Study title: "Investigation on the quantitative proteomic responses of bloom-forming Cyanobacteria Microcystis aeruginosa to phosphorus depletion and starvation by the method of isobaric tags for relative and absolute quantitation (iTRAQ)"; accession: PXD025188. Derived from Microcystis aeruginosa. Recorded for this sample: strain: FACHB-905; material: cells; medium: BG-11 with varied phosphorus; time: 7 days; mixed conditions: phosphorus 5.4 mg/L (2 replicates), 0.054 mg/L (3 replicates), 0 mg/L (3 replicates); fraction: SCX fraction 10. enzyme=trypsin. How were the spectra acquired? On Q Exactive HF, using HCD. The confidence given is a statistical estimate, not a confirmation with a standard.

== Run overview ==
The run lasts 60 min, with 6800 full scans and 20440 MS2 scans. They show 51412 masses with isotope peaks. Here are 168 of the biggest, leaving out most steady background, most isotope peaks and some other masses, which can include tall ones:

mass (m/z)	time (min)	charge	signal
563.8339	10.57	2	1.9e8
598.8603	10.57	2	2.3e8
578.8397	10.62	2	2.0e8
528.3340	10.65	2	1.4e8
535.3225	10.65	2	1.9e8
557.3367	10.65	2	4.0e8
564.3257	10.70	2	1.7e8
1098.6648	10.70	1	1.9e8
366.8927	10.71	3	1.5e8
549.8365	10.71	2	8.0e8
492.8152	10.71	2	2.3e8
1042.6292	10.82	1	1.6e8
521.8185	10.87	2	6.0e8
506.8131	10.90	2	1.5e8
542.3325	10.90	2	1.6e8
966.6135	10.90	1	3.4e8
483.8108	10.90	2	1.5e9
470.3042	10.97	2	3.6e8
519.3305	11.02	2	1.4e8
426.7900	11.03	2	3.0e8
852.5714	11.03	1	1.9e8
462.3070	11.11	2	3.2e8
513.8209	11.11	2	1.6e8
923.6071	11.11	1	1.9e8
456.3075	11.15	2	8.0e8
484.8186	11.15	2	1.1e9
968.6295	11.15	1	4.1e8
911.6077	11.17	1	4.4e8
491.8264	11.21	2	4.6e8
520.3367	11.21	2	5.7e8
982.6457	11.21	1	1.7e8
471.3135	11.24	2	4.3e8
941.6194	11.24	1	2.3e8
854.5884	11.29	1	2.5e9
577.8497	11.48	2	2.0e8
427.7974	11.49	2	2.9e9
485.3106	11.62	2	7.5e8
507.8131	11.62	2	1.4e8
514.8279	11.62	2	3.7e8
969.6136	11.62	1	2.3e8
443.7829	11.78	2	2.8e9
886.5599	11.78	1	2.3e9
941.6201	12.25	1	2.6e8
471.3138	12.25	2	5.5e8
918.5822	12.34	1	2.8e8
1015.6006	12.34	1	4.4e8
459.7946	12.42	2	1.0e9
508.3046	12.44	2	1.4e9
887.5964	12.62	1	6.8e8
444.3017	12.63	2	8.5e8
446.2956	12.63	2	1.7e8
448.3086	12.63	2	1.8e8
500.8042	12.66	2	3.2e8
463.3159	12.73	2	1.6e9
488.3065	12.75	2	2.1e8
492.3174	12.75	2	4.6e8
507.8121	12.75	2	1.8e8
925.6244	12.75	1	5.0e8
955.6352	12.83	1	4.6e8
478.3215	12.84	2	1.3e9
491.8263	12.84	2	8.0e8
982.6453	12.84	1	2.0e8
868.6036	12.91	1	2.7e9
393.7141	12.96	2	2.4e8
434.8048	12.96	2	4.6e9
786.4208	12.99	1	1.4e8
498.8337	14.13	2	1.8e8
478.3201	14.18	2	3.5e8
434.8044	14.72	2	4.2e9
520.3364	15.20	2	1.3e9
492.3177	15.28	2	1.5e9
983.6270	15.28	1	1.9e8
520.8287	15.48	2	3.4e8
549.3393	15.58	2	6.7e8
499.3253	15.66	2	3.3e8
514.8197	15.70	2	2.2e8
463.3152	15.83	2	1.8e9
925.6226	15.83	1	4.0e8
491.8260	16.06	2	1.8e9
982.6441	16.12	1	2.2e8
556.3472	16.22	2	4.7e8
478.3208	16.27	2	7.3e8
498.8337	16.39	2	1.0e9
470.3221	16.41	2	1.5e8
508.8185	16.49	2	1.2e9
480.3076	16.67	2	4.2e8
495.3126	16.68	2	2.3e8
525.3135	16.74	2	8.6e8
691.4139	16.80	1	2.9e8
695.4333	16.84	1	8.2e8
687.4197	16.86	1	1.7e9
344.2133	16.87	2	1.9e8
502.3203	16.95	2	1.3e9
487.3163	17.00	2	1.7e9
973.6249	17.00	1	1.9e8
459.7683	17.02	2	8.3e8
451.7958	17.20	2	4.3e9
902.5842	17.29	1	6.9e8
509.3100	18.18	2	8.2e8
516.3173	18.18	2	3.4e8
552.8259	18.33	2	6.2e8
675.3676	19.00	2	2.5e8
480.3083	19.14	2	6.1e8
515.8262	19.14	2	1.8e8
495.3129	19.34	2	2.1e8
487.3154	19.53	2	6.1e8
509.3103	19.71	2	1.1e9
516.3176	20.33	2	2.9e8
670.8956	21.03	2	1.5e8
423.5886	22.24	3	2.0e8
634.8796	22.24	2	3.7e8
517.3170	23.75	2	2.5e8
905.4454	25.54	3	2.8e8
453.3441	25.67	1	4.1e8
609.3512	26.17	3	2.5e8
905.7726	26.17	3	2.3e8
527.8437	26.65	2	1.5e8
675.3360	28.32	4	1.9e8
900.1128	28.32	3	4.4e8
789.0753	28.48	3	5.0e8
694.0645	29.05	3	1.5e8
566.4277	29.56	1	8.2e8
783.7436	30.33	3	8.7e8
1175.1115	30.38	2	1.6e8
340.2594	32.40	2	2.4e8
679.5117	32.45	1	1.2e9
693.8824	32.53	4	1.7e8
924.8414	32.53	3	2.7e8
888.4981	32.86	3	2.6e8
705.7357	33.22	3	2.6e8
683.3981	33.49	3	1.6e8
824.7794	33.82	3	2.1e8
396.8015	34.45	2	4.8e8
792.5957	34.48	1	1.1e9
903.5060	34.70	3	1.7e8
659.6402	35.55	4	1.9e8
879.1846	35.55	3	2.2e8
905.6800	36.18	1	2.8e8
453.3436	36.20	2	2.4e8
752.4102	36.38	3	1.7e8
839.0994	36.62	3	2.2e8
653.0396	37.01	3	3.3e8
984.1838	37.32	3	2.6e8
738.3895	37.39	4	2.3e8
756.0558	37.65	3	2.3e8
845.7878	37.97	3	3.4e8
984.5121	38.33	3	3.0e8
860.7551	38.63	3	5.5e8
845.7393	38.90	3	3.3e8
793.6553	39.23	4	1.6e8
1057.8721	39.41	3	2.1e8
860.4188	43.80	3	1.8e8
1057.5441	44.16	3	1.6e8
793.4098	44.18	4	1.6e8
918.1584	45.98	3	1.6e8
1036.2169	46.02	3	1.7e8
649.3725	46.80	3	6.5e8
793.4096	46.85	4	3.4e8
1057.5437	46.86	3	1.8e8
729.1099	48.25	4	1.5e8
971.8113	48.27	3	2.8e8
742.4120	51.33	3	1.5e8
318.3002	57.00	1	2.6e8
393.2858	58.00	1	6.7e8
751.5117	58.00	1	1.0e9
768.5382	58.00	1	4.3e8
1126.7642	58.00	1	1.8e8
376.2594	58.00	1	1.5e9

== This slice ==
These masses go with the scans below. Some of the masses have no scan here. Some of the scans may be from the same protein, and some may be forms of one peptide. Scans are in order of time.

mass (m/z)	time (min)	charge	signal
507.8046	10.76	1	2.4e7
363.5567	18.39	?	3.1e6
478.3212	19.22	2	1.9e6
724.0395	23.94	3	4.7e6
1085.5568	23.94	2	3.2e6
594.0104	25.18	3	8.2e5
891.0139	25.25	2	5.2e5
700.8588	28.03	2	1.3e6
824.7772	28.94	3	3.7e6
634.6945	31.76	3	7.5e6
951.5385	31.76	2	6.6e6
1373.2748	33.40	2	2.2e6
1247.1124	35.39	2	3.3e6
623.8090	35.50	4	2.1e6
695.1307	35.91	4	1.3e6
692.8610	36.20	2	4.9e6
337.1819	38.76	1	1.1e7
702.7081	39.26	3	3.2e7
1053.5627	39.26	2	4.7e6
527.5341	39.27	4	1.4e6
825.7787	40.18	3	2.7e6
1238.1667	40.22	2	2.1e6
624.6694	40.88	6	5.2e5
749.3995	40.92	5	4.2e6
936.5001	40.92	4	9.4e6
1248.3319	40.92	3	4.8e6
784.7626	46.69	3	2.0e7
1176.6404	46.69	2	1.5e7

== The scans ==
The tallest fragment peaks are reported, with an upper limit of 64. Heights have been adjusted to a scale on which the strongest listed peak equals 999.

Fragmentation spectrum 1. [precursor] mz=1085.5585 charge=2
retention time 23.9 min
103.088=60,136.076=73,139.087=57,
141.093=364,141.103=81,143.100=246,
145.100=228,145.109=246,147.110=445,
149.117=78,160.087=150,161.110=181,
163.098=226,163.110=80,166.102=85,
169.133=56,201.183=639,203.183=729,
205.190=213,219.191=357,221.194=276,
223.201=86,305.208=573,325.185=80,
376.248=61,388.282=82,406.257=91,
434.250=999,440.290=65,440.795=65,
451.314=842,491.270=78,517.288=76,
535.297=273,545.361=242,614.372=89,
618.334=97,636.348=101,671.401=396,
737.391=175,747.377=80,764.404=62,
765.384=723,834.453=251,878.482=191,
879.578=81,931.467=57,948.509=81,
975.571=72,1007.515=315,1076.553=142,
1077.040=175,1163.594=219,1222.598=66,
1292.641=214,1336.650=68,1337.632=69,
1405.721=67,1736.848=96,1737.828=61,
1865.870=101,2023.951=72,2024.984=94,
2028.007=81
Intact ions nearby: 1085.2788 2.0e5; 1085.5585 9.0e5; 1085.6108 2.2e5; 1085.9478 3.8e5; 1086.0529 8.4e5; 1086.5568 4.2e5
Best match: [+304.2054]-ETTEIESQNYGYK[+304.2054] - 99%
Peak assignments: 451.314 -> y1, 614.372 -> y2, 671.401 -> y3, 834.453 -> y4, 948.509 -> y5, 1076.553 -> y6, 1163.594 -> y7, 1292.641 -> y8, 1405.721 -> y9, 1736.848 -> y12, 434.250 -> b1, 535.297 -> b2, 636.348 -> b3, 765.384 -> b4, 878.482 -> b5, 1007.515 -> b6, 1222.598 -> b8, 1336.650 -> b9, 931.467 -> y5-NH3, 517.288 -> b2-H2O, 618.334 -> b3-H2O, 747.377 -> b4-H2O, 406.257 -> a1, 737.391 -> a4, 1077.040 -> p-NH3(2+), 136.076 -> imm Y, 305.208 -> intact tag

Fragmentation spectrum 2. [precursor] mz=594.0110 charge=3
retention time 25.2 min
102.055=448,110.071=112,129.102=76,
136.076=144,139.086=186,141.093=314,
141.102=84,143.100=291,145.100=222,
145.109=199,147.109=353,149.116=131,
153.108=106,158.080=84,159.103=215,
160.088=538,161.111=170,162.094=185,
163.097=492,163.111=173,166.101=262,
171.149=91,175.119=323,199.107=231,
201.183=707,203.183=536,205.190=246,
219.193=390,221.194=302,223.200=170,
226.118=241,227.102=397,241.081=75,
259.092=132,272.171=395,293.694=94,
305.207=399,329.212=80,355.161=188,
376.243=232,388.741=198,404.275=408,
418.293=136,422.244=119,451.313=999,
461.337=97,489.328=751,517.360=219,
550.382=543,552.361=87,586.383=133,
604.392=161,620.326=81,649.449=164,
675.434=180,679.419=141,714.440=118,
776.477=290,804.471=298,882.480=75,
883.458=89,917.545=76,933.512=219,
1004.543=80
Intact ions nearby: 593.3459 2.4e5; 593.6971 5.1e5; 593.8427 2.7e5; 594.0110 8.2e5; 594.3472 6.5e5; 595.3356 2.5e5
Best match: [+304.2054]-VISAEEAPEVK[+304.2054] - 99%
Peak assignments: 451.313 -> y1, 550.382 -> y2, 679.419 -> y3, 776.477 -> y4, 388.741 -> y4(2+), 404.275 -> b1, 517.360 -> b2, 604.392 -> b3, 675.434 -> b4, 804.471 -> b5, 933.512 -> b6, 1004.543 -> b7, 586.383 -> b3-H2O, 102.055 -> imm E, 305.207 -> intact tag

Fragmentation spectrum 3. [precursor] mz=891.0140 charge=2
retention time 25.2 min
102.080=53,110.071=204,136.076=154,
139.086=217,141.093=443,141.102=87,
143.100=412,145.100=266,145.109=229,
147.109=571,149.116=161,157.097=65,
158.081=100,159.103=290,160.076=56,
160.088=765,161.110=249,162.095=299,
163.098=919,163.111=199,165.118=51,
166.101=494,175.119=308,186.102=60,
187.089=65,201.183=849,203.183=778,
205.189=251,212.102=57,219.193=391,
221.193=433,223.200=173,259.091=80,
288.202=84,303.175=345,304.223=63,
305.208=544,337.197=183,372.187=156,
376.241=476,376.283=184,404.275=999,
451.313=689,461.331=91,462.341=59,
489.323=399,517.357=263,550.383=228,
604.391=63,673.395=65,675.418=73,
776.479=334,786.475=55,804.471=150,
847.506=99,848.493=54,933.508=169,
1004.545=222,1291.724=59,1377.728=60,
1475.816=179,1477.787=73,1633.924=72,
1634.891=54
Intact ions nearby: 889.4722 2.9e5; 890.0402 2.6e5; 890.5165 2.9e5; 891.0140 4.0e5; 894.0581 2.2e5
Best match: [+304.2054]-VISAEEAPEVK[+304.2054] with an M+1 precursor - 99%
Peak assignments: 451.313 -> y1, 550.383 -> y2, 776.479 -> y4, 847.506 -> y5, 404.275 -> b1, 517.357 -> b2, 604.391 -> b3, 675.418 -> b4, 804.471 -> b5, 933.508 -> b6, 1004.545 -> b7, 376.283 -> a1, 305.208 -> intact tag

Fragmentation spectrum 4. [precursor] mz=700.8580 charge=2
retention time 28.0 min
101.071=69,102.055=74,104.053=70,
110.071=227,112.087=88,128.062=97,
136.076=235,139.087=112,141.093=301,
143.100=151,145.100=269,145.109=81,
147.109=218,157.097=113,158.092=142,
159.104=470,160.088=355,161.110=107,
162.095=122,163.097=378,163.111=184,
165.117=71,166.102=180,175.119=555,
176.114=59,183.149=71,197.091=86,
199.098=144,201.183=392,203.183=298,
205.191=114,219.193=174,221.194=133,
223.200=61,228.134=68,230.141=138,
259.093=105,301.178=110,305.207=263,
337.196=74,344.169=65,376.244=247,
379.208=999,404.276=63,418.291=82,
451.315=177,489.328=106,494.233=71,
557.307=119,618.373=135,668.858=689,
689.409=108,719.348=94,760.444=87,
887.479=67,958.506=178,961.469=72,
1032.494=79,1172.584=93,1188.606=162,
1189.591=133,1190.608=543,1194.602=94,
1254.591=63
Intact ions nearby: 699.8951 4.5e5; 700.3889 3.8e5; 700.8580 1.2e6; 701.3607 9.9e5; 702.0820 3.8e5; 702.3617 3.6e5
Best match: [+304.2054]-AIEAAM[+15.9949]DGFR - 99%
Peak assignments: 175.119 -> y1, 379.208 -> y3, 494.233 -> y4, 376.244 -> b1, 489.328 -> b2, 618.373 -> b3, 689.409 -> b4, 760.444 -> b5, 158.092 -> y1-NH3, 719.348 -> y7-CH4SO, 961.469 -> y9-CH4SO, 958.506 -> b7-CH4SO, 668.858 -> p-CH4SO(2+), 102.055 -> imm E, 104.053 -> imm M, 112.087 -> imm R-NH3

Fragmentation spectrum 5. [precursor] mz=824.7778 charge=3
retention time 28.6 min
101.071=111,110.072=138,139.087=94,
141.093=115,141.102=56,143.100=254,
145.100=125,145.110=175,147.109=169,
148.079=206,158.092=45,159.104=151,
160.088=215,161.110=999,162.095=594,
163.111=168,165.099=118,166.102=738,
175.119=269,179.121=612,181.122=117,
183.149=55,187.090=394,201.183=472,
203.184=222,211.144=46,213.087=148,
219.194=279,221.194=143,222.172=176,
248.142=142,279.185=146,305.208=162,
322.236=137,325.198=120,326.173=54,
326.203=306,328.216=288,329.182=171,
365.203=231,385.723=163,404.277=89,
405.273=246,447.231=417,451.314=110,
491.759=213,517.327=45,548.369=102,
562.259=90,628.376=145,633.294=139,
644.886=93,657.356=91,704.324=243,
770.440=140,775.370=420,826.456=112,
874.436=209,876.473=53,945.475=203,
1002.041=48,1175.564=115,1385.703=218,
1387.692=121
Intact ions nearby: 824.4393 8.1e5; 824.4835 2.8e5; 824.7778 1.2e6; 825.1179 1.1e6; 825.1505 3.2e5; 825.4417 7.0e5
Best match: [+304.2054]-SHQLPDIIGTTEETTTGIVR - 90%
Peak assignments: 175.119 -> y1, 876.473 -> y8, 657.356 -> b3, 329.182 -> b3(2+), 770.440 -> b4, 385.723 -> b4(2+), 491.759 -> b6(2+), 158.092 -> y1-NH3, 628.376 -> y6-H2O, 101.071 -> imm Q, 110.072 -> imm H, 305.208 -> intact tag

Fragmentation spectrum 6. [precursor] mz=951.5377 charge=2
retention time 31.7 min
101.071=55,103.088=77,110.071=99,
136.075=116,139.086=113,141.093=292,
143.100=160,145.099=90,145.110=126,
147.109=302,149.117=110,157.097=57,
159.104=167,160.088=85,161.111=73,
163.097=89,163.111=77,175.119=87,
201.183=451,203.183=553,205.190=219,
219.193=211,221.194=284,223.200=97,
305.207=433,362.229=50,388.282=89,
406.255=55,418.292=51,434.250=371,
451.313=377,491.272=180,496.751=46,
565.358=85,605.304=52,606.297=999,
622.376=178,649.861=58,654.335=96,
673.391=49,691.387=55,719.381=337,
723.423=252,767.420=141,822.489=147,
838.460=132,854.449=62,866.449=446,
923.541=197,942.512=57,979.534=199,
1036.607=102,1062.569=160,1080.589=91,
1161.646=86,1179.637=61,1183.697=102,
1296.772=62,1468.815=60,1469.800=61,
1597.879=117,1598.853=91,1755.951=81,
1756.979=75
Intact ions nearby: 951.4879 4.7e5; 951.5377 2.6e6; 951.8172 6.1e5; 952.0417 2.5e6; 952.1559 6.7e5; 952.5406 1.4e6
Best match: [+304.2054]-EGDIFITVTGNK[+304.2054] - 99%
Peak assignments: 451.313 -> y1, 565.358 -> y2, 622.376 -> y3, 723.423 -> y4, 822.489 -> y5, 923.541 -> y6, 1036.607 -> y7, 1183.697 -> y8, 1296.772 -> y9, 1468.815 -> y11, 434.250 -> b1, 491.272 -> b2, 606.297 -> b3, 719.381 -> b4, 866.449 -> b5, 979.534 -> b6, 1080.589 -> b7, 1179.637 -> b8, 1062.569 -> b7-H2O, 1161.646 -> b8-H2O, 406.255 -> a1, 691.387 -> a4, 305.207 -> intact tag

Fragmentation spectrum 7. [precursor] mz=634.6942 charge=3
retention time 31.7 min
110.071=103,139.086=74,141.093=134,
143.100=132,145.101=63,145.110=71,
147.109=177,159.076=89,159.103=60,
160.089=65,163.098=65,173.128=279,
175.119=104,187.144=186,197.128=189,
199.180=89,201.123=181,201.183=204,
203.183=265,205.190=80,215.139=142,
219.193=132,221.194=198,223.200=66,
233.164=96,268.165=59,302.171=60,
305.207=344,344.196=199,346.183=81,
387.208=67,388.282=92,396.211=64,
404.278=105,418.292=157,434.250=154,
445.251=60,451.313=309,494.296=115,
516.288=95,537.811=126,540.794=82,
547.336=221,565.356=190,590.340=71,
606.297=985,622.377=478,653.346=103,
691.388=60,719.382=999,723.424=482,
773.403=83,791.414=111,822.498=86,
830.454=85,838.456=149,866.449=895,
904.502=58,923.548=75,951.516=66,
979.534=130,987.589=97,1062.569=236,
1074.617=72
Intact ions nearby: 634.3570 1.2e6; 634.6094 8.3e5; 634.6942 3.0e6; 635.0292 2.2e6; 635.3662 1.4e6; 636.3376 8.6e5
The same neutral mass as scan 6, in a different charge state and at about the same time. The peaks in common include that scan's b5, b6, y1, y2, y3, y4, y5 and y6.
Best match: [+304.2054]-EGDIFITVTGNK[+304.2054] - 99%
Peak assignments: 451.313 -> y1, 565.356 -> y2, 622.377 -> y3, 723.424 -> y4, 822.498 -> y5, 923.548 -> y6, 434.250 -> b1, 606.297 -> b3, 719.382 -> b4, 866.449 -> b5, 979.534 -> b6, 1062.569 -> b7-H2O, 691.388 -> a4, 838.456 -> a5, 159.076 -> internal TG, 173.128 -> internal TV-CO, 187.144 -> internal IT-CO, 197.128 -> internal IT-H2O, 201.123 -> internal TV, 215.139 -> internal IT, 302.171 -> internal TVT, 305.207 -> intact tag

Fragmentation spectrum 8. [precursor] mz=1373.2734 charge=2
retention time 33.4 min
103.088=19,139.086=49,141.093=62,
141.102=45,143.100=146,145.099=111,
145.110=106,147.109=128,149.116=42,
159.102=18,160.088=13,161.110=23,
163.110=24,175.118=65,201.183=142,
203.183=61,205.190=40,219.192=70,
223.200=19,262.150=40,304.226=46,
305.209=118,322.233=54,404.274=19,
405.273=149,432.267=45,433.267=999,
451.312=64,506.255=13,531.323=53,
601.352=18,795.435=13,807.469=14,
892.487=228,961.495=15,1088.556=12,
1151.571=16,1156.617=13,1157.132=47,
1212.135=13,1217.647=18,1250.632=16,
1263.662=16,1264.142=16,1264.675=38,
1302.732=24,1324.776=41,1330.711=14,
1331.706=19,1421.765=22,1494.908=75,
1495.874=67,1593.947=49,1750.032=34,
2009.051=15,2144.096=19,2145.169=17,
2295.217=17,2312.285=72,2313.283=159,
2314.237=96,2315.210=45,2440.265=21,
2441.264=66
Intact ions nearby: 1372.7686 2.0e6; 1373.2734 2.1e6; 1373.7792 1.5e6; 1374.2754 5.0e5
Best match: [+304.2054]-QPASFC[+57.0215]GVVGLK[+304.2054]PTYGLVSR with an M+1 precursor - 99%
Peak assignments: 175.118 -> y1, 262.150 -> y2, 531.323 -> y5, 795.435 -> y7, 892.487 -> y8, 1324.776 -> y9, 1494.908 -> y11, 1593.947 -> y12, 1750.032 -> y14, 2312.285 -> y19, 1156.617 -> y19(2+), 433.267 -> b1, 601.352 -> b3, 1151.571 -> b8, 1250.632 -> b9, 2295.217 -> y19-NH3, 405.273 -> a1, 305.209 -> intact tag, 2313.283 -> y19 13C

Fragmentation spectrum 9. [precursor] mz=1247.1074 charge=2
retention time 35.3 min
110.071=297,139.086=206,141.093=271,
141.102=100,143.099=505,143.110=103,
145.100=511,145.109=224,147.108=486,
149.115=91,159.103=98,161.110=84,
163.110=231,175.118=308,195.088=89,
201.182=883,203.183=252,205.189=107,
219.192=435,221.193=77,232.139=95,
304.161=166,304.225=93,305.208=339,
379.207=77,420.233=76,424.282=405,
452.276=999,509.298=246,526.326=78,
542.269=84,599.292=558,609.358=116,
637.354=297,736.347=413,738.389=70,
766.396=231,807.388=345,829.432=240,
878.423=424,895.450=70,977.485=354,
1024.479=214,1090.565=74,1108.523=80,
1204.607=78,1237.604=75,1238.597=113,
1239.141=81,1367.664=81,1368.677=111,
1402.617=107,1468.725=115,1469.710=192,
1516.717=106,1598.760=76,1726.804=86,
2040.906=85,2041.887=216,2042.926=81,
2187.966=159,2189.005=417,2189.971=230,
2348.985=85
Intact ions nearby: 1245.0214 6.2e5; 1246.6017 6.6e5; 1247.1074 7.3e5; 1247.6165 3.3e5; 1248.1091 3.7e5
Best match: [+304.2054]-FGQEEETYNIVAAHGYFGR with an M+1 precursor - 99%
Peak assignments: 175.118 -> y1, 232.139 -> y2, 379.207 -> y3, 542.269 -> y4, 599.292 -> y5, 736.347 -> y6, 807.388 -> y7, 878.423 -> y8, 977.485 -> y9, 1090.565 -> y10, 1204.607 -> y11, 1367.664 -> y12, 1468.725 -> y13, 1726.804 -> y15, 2040.906 -> y18, 452.276 -> b1, 509.298 -> b2, 637.354 -> b3, 766.396 -> b4, 895.450 -> b5, 1024.479 -> b6, 1402.617 -> b9, 1108.523 -> b7-NH3, 424.282 -> a1, 609.358 -> a3, 1237.604 -> p-H2O(2+), 195.088 -> internal HG, 110.071 -> imm H, 305.208 -> intact tag, 1368.677 -> y12 13C

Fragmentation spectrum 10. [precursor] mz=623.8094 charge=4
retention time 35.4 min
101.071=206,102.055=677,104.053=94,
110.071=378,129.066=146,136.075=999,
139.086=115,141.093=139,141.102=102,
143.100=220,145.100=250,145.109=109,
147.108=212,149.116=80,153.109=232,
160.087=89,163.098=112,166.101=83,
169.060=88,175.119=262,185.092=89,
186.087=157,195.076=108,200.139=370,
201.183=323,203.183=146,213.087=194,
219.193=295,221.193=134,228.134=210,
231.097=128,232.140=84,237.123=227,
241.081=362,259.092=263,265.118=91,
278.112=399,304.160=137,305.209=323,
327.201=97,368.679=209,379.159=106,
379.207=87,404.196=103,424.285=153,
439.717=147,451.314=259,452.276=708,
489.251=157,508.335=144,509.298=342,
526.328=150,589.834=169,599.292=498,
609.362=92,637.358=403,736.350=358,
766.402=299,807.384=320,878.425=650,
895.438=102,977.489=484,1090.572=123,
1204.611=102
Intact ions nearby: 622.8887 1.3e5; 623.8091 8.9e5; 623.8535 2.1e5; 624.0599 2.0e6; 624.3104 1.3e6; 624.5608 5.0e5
Best match: [+304.2054]-FGQEEETYNIVAAHGYFGR - 99%
Peak assignments: 175.119 -> y1, 232.140 -> y2, 379.207 -> y3, 599.292 -> y5, 736.350 -> y6, 368.679 -> y6(2+), 807.384 -> y7, 404.196 -> y7(2+), 878.425 -> y8, 439.717 -> y8(2+), 977.489 -> y9, 489.251 -> y9(2+), 1090.572 -> y10, 1204.611 -> y11, 452.276 -> b1, 509.298 -> b2, 637.358 -> b3, 766.402 -> b4, 895.438 -> b5, 424.285 -> a1, 609.362 -> a3, 186.087 -> internal GQ, 200.139 -> internal NI-CO, 213.087 -> internal ET-H2O, 228.134 -> internal NI, 231.097 -> internal ET, 237.123 -> internal TY-CO, 241.081 -> internal EE-H2O, 259.092 -> internal EE, 265.118 -> internal TY, 278.112 -> internal YN, 327.201 -> internal NIV, 379.159 -> internal TYN, 101.071 -> imm Q, 102.055 -> imm E, 110.071 -> imm H, 136.075 -> imm Y, 305.209 -> intact tag

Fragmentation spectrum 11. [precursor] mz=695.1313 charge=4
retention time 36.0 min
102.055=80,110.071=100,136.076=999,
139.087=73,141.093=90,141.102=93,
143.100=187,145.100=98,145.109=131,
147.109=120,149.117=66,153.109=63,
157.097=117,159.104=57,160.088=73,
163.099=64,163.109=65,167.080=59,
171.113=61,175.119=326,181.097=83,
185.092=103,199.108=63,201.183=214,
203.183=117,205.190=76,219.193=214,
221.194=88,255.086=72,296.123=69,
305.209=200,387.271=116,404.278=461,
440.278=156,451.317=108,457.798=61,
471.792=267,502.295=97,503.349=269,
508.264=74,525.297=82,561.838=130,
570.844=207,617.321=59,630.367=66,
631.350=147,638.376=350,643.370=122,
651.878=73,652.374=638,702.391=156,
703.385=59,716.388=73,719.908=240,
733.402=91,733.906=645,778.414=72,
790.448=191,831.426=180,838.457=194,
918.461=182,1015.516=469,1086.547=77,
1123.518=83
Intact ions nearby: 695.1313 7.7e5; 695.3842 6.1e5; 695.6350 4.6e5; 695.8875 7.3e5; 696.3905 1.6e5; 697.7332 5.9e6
Best match: [+304.2054]-FRYGLPTYYIIAPSEASANLAR - 90%
Peak assignments: 175.119 -> y1, 631.350 -> y6, 702.391 -> y7, 831.426 -> y8, 918.461 -> y9, 1015.516 -> y10, 508.264 -> y10(2+), 1086.547 -> y11, 733.402 -> b9(2+), 102.055 -> imm E, 136.076 -> imm Y
Probable second peptide in the scan: [+304.2054]-VVYDGLGNVK[+304.2054]YEDVDDVLR (4+, m/z 694.88): 387.271 -> y3, 502.295 -> y4, 503.349 -> b2, 617.321 -> y5, 716.388 -> y6, 838.457 -> b5, 1123.518 -> y9

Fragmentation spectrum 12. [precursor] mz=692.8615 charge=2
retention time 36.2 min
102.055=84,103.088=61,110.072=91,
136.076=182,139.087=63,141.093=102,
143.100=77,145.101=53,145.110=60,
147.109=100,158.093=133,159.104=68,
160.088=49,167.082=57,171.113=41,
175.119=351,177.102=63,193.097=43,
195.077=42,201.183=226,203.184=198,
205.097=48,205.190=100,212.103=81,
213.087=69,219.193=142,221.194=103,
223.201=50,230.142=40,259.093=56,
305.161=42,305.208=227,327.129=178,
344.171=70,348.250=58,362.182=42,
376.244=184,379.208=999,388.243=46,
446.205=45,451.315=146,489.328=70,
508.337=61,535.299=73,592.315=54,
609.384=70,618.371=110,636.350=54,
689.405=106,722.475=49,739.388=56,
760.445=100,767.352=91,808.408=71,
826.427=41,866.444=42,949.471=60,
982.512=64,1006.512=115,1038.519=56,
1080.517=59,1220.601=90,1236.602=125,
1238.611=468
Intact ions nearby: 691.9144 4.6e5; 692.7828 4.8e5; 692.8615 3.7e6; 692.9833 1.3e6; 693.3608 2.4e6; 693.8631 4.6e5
Relative to scan 4, this peptide measures about 15.99 Da lighter. Shared peaks include that scan's b1, b2, b3, b4, b5, y1 and y3.
Best match: [+304.2054]-AIEAAMDGFR - 99%
Peak assignments: 175.119 -> y1, 379.208 -> y3, 767.352 -> y7, 376.244 -> b1, 489.328 -> b2, 618.371 -> b3, 689.405 -> b4, 760.445 -> b5, 1006.512 -> b7, 158.093 -> y1-NH3, 305.161 -> y2-NH3, 362.182 -> y3-NH3, 348.250 -> a1, 102.055 -> imm E, 305.208 -> intact tag

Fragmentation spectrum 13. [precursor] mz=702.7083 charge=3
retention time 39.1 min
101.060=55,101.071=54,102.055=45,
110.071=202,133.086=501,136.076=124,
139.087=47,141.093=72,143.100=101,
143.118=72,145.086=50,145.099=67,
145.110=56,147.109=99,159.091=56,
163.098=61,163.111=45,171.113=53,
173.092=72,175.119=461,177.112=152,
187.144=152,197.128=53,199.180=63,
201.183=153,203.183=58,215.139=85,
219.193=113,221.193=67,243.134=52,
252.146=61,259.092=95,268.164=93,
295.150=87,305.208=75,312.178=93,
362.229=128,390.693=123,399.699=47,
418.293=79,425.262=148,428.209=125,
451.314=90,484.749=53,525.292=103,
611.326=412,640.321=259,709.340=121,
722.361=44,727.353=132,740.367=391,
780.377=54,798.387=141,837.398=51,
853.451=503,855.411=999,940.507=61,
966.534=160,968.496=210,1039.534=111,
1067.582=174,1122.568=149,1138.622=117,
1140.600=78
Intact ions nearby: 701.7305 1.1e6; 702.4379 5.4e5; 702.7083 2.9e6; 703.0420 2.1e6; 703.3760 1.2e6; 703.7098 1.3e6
Best match: [+304.2054]-GYDSAGIATILEGELHR - 99%
Peak assignments: 175.119 -> y1, 312.178 -> y2, 425.262 -> y3, 611.326 -> y5, 740.367 -> y6, 853.451 -> y7, 966.534 -> y8, 1067.582 -> y9, 1138.622 -> y10, 362.229 -> b1, 525.292 -> b2, 640.321 -> b3, 727.353 -> b4, 798.387 -> b5, 855.411 -> b6, 968.496 -> b7, 1039.534 -> b8, 295.150 -> y2-NH3, 722.361 -> y6-H2O, 709.340 -> b4-H2O, 780.377 -> b5-H2O, 837.398 -> b6-H2O, 1122.568 -> b9-H2O, 940.507 -> a7, 143.118 -> internal GI-CO, 171.113 -> internal GI, 173.092 -> internal AT, 187.144 -> internal TI-CO, 197.128 -> internal TI-H2O, 215.139 -> internal TI, 243.134 -> internal LE, 102.055 -> imm E, 110.071 -> imm H, 136.076 -> imm Y

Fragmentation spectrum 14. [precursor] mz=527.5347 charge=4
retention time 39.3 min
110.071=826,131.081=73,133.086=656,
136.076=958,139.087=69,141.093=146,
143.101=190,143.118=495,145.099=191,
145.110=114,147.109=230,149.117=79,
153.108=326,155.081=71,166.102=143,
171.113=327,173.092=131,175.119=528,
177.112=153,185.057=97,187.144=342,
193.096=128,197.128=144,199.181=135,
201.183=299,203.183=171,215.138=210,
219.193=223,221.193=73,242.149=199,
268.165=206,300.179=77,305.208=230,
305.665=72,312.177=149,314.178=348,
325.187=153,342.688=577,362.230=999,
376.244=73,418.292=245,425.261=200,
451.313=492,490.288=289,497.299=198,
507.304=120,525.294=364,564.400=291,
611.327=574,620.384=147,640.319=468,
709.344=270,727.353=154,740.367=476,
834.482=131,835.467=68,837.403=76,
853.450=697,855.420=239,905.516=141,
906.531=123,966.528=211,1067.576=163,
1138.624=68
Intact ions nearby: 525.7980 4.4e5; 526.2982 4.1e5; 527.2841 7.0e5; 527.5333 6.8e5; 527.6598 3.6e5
Best match: [+304.2054]-GYDSAGIATILEGELHR with an M+1 precursor - 99%
Peak assignments: 175.119 -> y1, 312.177 -> y2, 425.261 -> y3, 611.327 -> y5, 740.367 -> y6, 853.450 -> y7, 966.528 -> y8, 1067.576 -> y9, 1138.624 -> y10, 362.230 -> b1, 525.294 -> b2, 640.319 -> b3, 727.353 -> b4, 855.420 -> b6, 709.344 -> b4-H2O, 837.403 -> b6-H2O, 497.299 -> a2, 143.118 -> internal GI-CO, 155.081 -> internal AT-H2O, 171.113 -> internal GI, 173.092 -> internal AT, 187.144 -> internal TI-CO, 197.128 -> internal TI-H2O, 215.138 -> internal TI, 242.149 -> internal AGI, 110.071 -> imm H, 136.076 -> imm Y

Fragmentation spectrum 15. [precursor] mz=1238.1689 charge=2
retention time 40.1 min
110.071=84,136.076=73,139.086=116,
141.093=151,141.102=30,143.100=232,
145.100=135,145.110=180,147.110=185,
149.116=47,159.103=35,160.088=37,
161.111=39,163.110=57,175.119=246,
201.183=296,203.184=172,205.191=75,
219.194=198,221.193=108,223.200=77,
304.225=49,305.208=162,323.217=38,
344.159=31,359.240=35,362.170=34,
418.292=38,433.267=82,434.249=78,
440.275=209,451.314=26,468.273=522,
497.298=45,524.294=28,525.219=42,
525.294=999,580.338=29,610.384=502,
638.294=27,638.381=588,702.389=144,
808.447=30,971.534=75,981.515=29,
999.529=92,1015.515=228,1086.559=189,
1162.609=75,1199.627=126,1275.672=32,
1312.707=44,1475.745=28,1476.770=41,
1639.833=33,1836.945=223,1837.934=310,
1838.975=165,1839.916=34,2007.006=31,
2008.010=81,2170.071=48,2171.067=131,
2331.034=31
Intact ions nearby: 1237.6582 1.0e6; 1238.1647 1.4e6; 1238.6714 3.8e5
Best match: [+304.2054]-YGLPTYYIIAPSEASANLAR with an M+1 precursor - 99%
Peak assignments: 175.119 -> y1, 359.240 -> y3, 702.389 -> y7, 1015.515 -> y10, 1086.559 -> y11, 1199.627 -> y12, 1312.707 -> y13, 1836.945 -> y17, 468.273 -> b1, 525.294 -> b2, 638.381 -> b3, 999.529 -> b6, 1162.609 -> b7, 1275.672 -> b8, 440.275 -> a1, 497.298 -> a2, 610.384 -> a3, 344.159 -> internal PTY-H2O, 362.170 -> internal PTY, 136.076 -> imm Y, 1837.934 -> y17 13C

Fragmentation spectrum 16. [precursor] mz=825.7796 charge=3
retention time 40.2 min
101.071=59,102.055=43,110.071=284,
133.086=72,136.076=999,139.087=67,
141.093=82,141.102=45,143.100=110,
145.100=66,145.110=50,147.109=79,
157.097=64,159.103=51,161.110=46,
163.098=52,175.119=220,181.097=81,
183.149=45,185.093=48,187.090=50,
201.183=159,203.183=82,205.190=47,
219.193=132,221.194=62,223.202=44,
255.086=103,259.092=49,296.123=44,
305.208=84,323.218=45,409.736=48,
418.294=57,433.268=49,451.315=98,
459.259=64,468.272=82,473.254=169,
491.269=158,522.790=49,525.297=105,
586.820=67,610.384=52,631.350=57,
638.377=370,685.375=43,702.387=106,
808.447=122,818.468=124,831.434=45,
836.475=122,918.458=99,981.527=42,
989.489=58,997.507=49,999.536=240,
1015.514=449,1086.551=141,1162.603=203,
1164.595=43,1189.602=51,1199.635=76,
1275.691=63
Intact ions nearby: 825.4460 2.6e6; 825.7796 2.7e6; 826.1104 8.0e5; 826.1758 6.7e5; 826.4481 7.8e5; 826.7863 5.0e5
Best match: [+304.2054]-YGLPTYYIIAPSEASANLAR with an M+1 precursor - 99%
Peak assignments: 175.119 -> y1, 631.350 -> y6, 702.387 -> y7, 831.434 -> y8, 918.458 -> y9, 1015.514 -> y10, 1086.551 -> y11, 1199.635 -> y12, 468.272 -> b1, 525.297 -> b2, 638.377 -> b3, 836.475 -> b5, 999.536 -> b6, 1162.603 -> b7, 1275.691 -> b8, 997.507 -> y10-H2O, 818.468 -> b5-H2O, 981.527 -> b6-H2O, 610.384 -> a3, 157.097 -> internal PS-CO, 185.093 -> internal PS, 102.055 -> imm E, 136.076 -> imm Y

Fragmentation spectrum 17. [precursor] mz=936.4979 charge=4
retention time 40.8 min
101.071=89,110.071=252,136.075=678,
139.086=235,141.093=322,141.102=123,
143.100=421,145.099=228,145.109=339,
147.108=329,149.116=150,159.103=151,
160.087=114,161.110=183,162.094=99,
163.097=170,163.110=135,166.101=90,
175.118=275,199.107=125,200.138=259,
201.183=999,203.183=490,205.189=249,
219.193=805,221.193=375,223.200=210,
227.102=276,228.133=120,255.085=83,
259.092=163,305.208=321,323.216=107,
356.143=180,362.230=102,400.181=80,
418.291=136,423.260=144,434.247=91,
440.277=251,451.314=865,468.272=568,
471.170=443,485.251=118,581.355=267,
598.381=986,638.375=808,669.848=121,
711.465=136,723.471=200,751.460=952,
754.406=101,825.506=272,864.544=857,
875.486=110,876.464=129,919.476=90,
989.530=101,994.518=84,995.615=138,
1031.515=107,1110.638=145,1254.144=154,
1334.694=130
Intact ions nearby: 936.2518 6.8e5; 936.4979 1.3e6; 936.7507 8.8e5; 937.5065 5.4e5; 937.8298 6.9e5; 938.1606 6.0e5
Best match: [+304.2054]-YIGILPEEDYEQGK[+304.2054]DC[+57.0215]IN[+0.9840]GINIFK[+304.2054] with an M+1 precursor - 85%; or [+304.2054]-YIGILPEEDYEQ[+0.9840]GK[+304.2054]DC[+57.0215]IN[+0.9840]GINIFK[+304.2054] - 5%
The 1 Da shift has two readings: isotope or deamidation.
Peak assignments, taking the likeliest candidate: 451.314 -> y1, 598.381 -> y2, 711.465 -> y3, 825.506 -> y4, 995.615 -> y6, 1110.638 -> y7, 468.272 -> b1, 581.355 -> b2, 638.375 -> b3, 751.460 -> b4, 864.544 -> b5, 1334.694 -> b9, 440.277 -> a1, 356.143 -> internal PEE, 400.181 -> internal N[+0.9840]GIN, 471.170 -> internal PEED, 101.071 -> imm Q, 136.075 -> imm Y, 305.208 -> intact tag

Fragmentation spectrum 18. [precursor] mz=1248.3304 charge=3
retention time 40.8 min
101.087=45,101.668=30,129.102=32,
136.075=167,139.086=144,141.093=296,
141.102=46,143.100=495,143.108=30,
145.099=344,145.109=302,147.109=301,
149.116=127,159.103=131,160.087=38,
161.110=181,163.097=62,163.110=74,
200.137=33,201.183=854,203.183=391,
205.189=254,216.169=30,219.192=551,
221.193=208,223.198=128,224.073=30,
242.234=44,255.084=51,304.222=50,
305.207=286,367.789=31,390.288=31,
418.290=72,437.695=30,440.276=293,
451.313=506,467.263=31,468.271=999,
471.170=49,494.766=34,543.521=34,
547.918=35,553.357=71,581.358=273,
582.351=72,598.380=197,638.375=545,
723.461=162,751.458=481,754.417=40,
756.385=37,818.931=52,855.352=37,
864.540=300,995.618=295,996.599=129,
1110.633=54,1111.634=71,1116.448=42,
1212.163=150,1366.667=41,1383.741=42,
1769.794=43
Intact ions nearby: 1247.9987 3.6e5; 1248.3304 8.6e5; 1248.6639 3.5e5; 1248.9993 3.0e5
Best match: [+304.2054]-YIGILPEEDYEQGK[+304.2054]DC[+57.0215]IN[+0.9840]GINIFK[+304.2054] with an M+1 precursor - 85%
Peak assignments: 451.313 -> y1, 598.380 -> y2, 995.618 -> y6, 1110.633 -> y7, 1383.741 -> y9, 468.271 -> b1, 581.358 -> b2, 638.375 -> b3, 751.458 -> b4, 864.540 -> b5, 440.276 -> a1, 553.357 -> a2, 723.461 -> a4, 471.170 -> internal PEED, 136.075 -> imm Y, 305.207 -> intact tag, 1111.634 -> y7 13C

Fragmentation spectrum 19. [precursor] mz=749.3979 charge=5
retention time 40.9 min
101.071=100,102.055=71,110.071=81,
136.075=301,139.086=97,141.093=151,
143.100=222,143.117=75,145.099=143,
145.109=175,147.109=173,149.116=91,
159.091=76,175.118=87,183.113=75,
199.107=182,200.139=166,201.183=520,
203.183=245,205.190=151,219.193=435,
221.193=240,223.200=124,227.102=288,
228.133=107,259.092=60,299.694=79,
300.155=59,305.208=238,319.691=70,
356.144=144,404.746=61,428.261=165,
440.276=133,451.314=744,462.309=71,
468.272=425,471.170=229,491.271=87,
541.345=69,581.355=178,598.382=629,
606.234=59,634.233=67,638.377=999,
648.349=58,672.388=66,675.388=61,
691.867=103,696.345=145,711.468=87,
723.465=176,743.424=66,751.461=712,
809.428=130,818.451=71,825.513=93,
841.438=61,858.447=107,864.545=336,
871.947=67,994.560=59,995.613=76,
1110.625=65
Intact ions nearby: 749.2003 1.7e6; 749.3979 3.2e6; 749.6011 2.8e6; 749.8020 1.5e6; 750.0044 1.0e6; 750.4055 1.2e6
Best match: [+304.2054]-YIGILPEEDYEQGK[+304.2054]DC[+57.0215]IN[+0.9840]GINIFK[+304.2054] with an M+1 precursor - 65%; or [+304.2054]-YIGILPEEDYEQ[+0.9840]GK[+304.2054]DC[+57.0215]IN[+0.9840]GINIFK[+304.2054] - 20%
The 1 Da shift has two readings: isotope or deamidation.
Peak assignments, taking the likeliest candidate: 451.314 -> y1, 598.382 -> y2, 299.694 -> y2(2+), 711.468 -> y3, 825.513 -> y4, 995.613 -> y6, 1110.625 -> y7, 994.560 -> y12(2+), 468.272 -> b1, 581.355 -> b2, 638.377 -> b3, 751.461 -> b4, 864.545 -> b5, 404.746 -> y4-NH3(2+), 440.276 -> a1, 723.465 -> a4, 199.107 -> internal PE-CO, 200.139 -> internal IN-CO, 227.102 -> internal PE, 228.133 -> internal IN, 259.092 -> internal EE, 356.144 -> internal PEE, 471.170 -> internal PEED, 634.233 -> internal PEEDY, 101.071 -> imm Q, 102.055 -> imm E, 136.075 -> imm Y, 305.208 -> intact tag

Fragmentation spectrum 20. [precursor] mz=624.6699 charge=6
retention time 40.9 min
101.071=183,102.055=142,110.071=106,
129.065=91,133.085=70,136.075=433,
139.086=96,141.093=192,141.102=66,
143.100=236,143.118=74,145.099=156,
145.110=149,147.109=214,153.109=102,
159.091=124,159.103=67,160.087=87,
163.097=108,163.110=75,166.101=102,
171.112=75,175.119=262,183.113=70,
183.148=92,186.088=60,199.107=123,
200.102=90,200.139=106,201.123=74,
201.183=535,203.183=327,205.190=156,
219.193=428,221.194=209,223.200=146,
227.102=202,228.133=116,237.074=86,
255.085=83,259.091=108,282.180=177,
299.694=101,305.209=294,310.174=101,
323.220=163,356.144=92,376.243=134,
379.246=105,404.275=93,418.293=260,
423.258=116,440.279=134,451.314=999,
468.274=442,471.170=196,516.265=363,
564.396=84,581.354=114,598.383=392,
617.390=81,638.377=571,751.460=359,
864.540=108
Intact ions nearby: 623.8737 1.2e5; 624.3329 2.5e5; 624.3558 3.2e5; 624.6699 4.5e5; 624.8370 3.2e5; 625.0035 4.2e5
Best match: [+304.2054]-YIGILPEEDYEQGK[+304.2054]DC[+57.0215]IN[+0.9840]GINIFK[+304.2054] with an M+1 precursor - 60%; or [+304.2054]-YIGILPEEDYEQGK[+304.2054]DC[+57.0215]INGINIFK[+304.2054] with an M+2 precursor - 15%; or [+304.2054]-YIGILPEEDYEQGK[+304.2054]DC[+57.0215]INGIN[+0.9840]IFK[+304.2054] with an M+1 precursor - 10%
The 1 Da shift has two readings: isotope or deamidation.
Peak assignments, taking the likeliest candidate: 451.314 -> y1, 598.383 -> y2, 299.694 -> y2(2+), 468.274 -> b1, 581.354 -> b2, 638.377 -> b3, 751.460 -> b4, 864.540 -> b5, 440.279 -> a1, 356.144 -> internal PEE, 471.170 -> internal PEED, 101.071 -> imm Q, 102.055 -> imm E, 136.075 -> imm Y, 305.209 -> intact tag

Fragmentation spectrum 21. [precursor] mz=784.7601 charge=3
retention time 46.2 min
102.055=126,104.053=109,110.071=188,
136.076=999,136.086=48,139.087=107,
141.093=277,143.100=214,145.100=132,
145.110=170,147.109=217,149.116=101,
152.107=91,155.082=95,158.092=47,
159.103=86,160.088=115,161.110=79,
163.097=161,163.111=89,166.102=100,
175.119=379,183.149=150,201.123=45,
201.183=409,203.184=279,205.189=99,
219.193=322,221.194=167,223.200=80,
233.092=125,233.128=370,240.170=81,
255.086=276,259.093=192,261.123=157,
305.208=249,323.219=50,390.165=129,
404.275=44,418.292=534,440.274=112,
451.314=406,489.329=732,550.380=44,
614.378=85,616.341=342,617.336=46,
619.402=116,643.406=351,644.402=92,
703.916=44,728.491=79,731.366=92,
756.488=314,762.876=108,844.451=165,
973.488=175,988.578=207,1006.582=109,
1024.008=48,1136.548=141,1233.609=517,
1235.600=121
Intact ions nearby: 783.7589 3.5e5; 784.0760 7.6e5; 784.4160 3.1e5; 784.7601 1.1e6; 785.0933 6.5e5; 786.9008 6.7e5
Best match: [+304.2054]-LAPGIYSIPYELDQEIAR - 99%
Peak assignments: 175.119 -> y1, 616.341 -> y5, 731.366 -> y6, 844.451 -> y7, 973.488 -> y8, 1136.548 -> y9, 1233.609 -> y10, 418.292 -> b1, 489.329 -> b2, 643.406 -> b4, 756.488 -> b5, 1006.582 -> b7, 158.092 -> y1-NH3, 988.578 -> b7-H2O, 728.491 -> a5, 155.082 -> internal PG, 201.123 -> internal SI, 233.128 -> internal PY-CO, 261.123 -> internal PY, 390.165 -> internal PYE, 102.055 -> imm E, 136.076 -> imm Y, 305.208 -> intact tag

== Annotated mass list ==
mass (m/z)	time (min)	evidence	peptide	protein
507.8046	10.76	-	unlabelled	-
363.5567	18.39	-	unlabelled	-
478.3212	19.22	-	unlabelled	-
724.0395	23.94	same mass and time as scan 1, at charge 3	[+304.2054]-ETTEIESQNYGYK[+304.2054]	psbA1
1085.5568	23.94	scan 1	[+304.2054]-ETTEIESQNYGYK[+304.2054]	psbA1
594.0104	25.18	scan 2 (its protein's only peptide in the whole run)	[+304.2054]-VISAEEAPEVK[+304.2054]	sir (rests on one peptide)
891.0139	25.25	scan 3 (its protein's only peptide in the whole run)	[+304.2054]-VISAEEAPEVK[+304.2054] with an M+1 precursor	sir (rests on one peptide)
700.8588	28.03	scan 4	[+304.2054]-AIEAAM[+15.9949]DGFR	ahcY
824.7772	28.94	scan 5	[+304.2054]-SHQLPDIIGTTEETTTGIVR	ahcY
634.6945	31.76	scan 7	[+304.2054]-EGDIFITVTGNK[+304.2054]	ahcY
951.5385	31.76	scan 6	[+304.2054]-EGDIFITVTGNK[+304.2054]	ahcY
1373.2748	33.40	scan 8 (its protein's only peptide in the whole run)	[+304.2054]-QPASFC[+57.0215]GVVGLK[+304.2054]PTYGLVSR with an M+1 precursor	gatA (rests on one peptide)
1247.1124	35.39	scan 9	[+304.2054]-FGQEEETYNIVAAHGYFGR with an M+1 precursor	psbA1
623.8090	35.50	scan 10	[+304.2054]-FGQEEETYNIVAAHGYFGR	psbA1
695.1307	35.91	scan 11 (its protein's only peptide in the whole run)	[+304.2054]-FRYGLPTYYIIAPSEASANLAR	gatA (rests on one peptide)
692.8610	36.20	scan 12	[+304.2054]-AIEAAMDGFR	ahcY
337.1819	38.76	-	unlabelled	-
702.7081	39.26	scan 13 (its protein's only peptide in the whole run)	[+304.2054]-GYDSAGIATILEGELHR	glmS (rests on one peptide)
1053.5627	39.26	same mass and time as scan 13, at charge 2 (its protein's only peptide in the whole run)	[+304.2054]-GYDSAGIATILEGELHR	glmS (rests on one peptide)
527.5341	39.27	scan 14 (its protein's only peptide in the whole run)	[+304.2054]-GYDSAGIATILEGELHR with an M+1 precursor	glmS (rests on one peptide)
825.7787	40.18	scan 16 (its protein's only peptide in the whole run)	[+304.2054]-YGLPTYYIIAPSEASANLAR with an M+1 precursor	gatA (rests on one peptide)
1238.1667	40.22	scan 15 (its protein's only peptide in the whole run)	[+304.2054]-YGLPTYYIIAPSEASANLAR with an M+1 precursor	gatA (rests on one peptide)
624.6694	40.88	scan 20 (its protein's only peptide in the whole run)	[+304.2054]-YIGILPEEDYEQGK[+304.2054]DC[+57.0215]IN[+0.9840]GINIFK[+304.2054] with an M+1 precursor (uncertain)	Heat shock protein DnaJ-like (B0JHC3) (rests on one peptide)
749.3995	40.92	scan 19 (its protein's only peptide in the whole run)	[+304.2054]-YIGILPEEDYEQGK[+304.2054]DC[+57.0215]IN[+0.9840]GINIFK[+304.2054] with an M+1 precursor (uncertain)	Heat shock protein DnaJ-like (B0JHC3) (rests on one peptide)
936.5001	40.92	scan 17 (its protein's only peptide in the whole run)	[+304.2054]-YIGILPEEDYEQGK[+304.2054]DC[+57.0215]IN[+0.9840]GINIFK[+304.2054] with an M+1 precursor	Heat shock protein DnaJ-like (B0JHC3) (rests on one peptide)
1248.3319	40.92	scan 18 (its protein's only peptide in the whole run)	[+304.2054]-YIGILPEEDYEQGK[+304.2054]DC[+57.0215]IN[+0.9840]GINIFK[+304.2054] with an M+1 precursor	Heat shock protein DnaJ-like (B0JHC3) (rests on one peptide)
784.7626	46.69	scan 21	[+304.2054]-LAPGIYSIPYELDQEIAR	ahcY
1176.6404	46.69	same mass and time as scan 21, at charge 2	[+304.2054]-LAPGIYSIPYELDQEIAR	ahcY

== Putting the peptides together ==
- Scans 1, 9 and 10: 2 peptides of Photosystem II protein D1 (psbA1, B0JIS8). These scans cover residues 226-257 of its 360 residues.
- Scans 4, 5, 6, 7, 12 and 21: 4 peptides of Adenosylhomocysteinase (ahcY, B0JWW0). These scans cover residues 145-164, 250-259, 269-280 and 380-397 of its 425 residues.
- Scans 8, 11, 15 and 16: 3 peptides of Glutamyl-tRNA(Gln) amidotransferase subunit A (gatA, B0JSX3). These scans cover residues 177-196 and 298-319 of its 483 residues.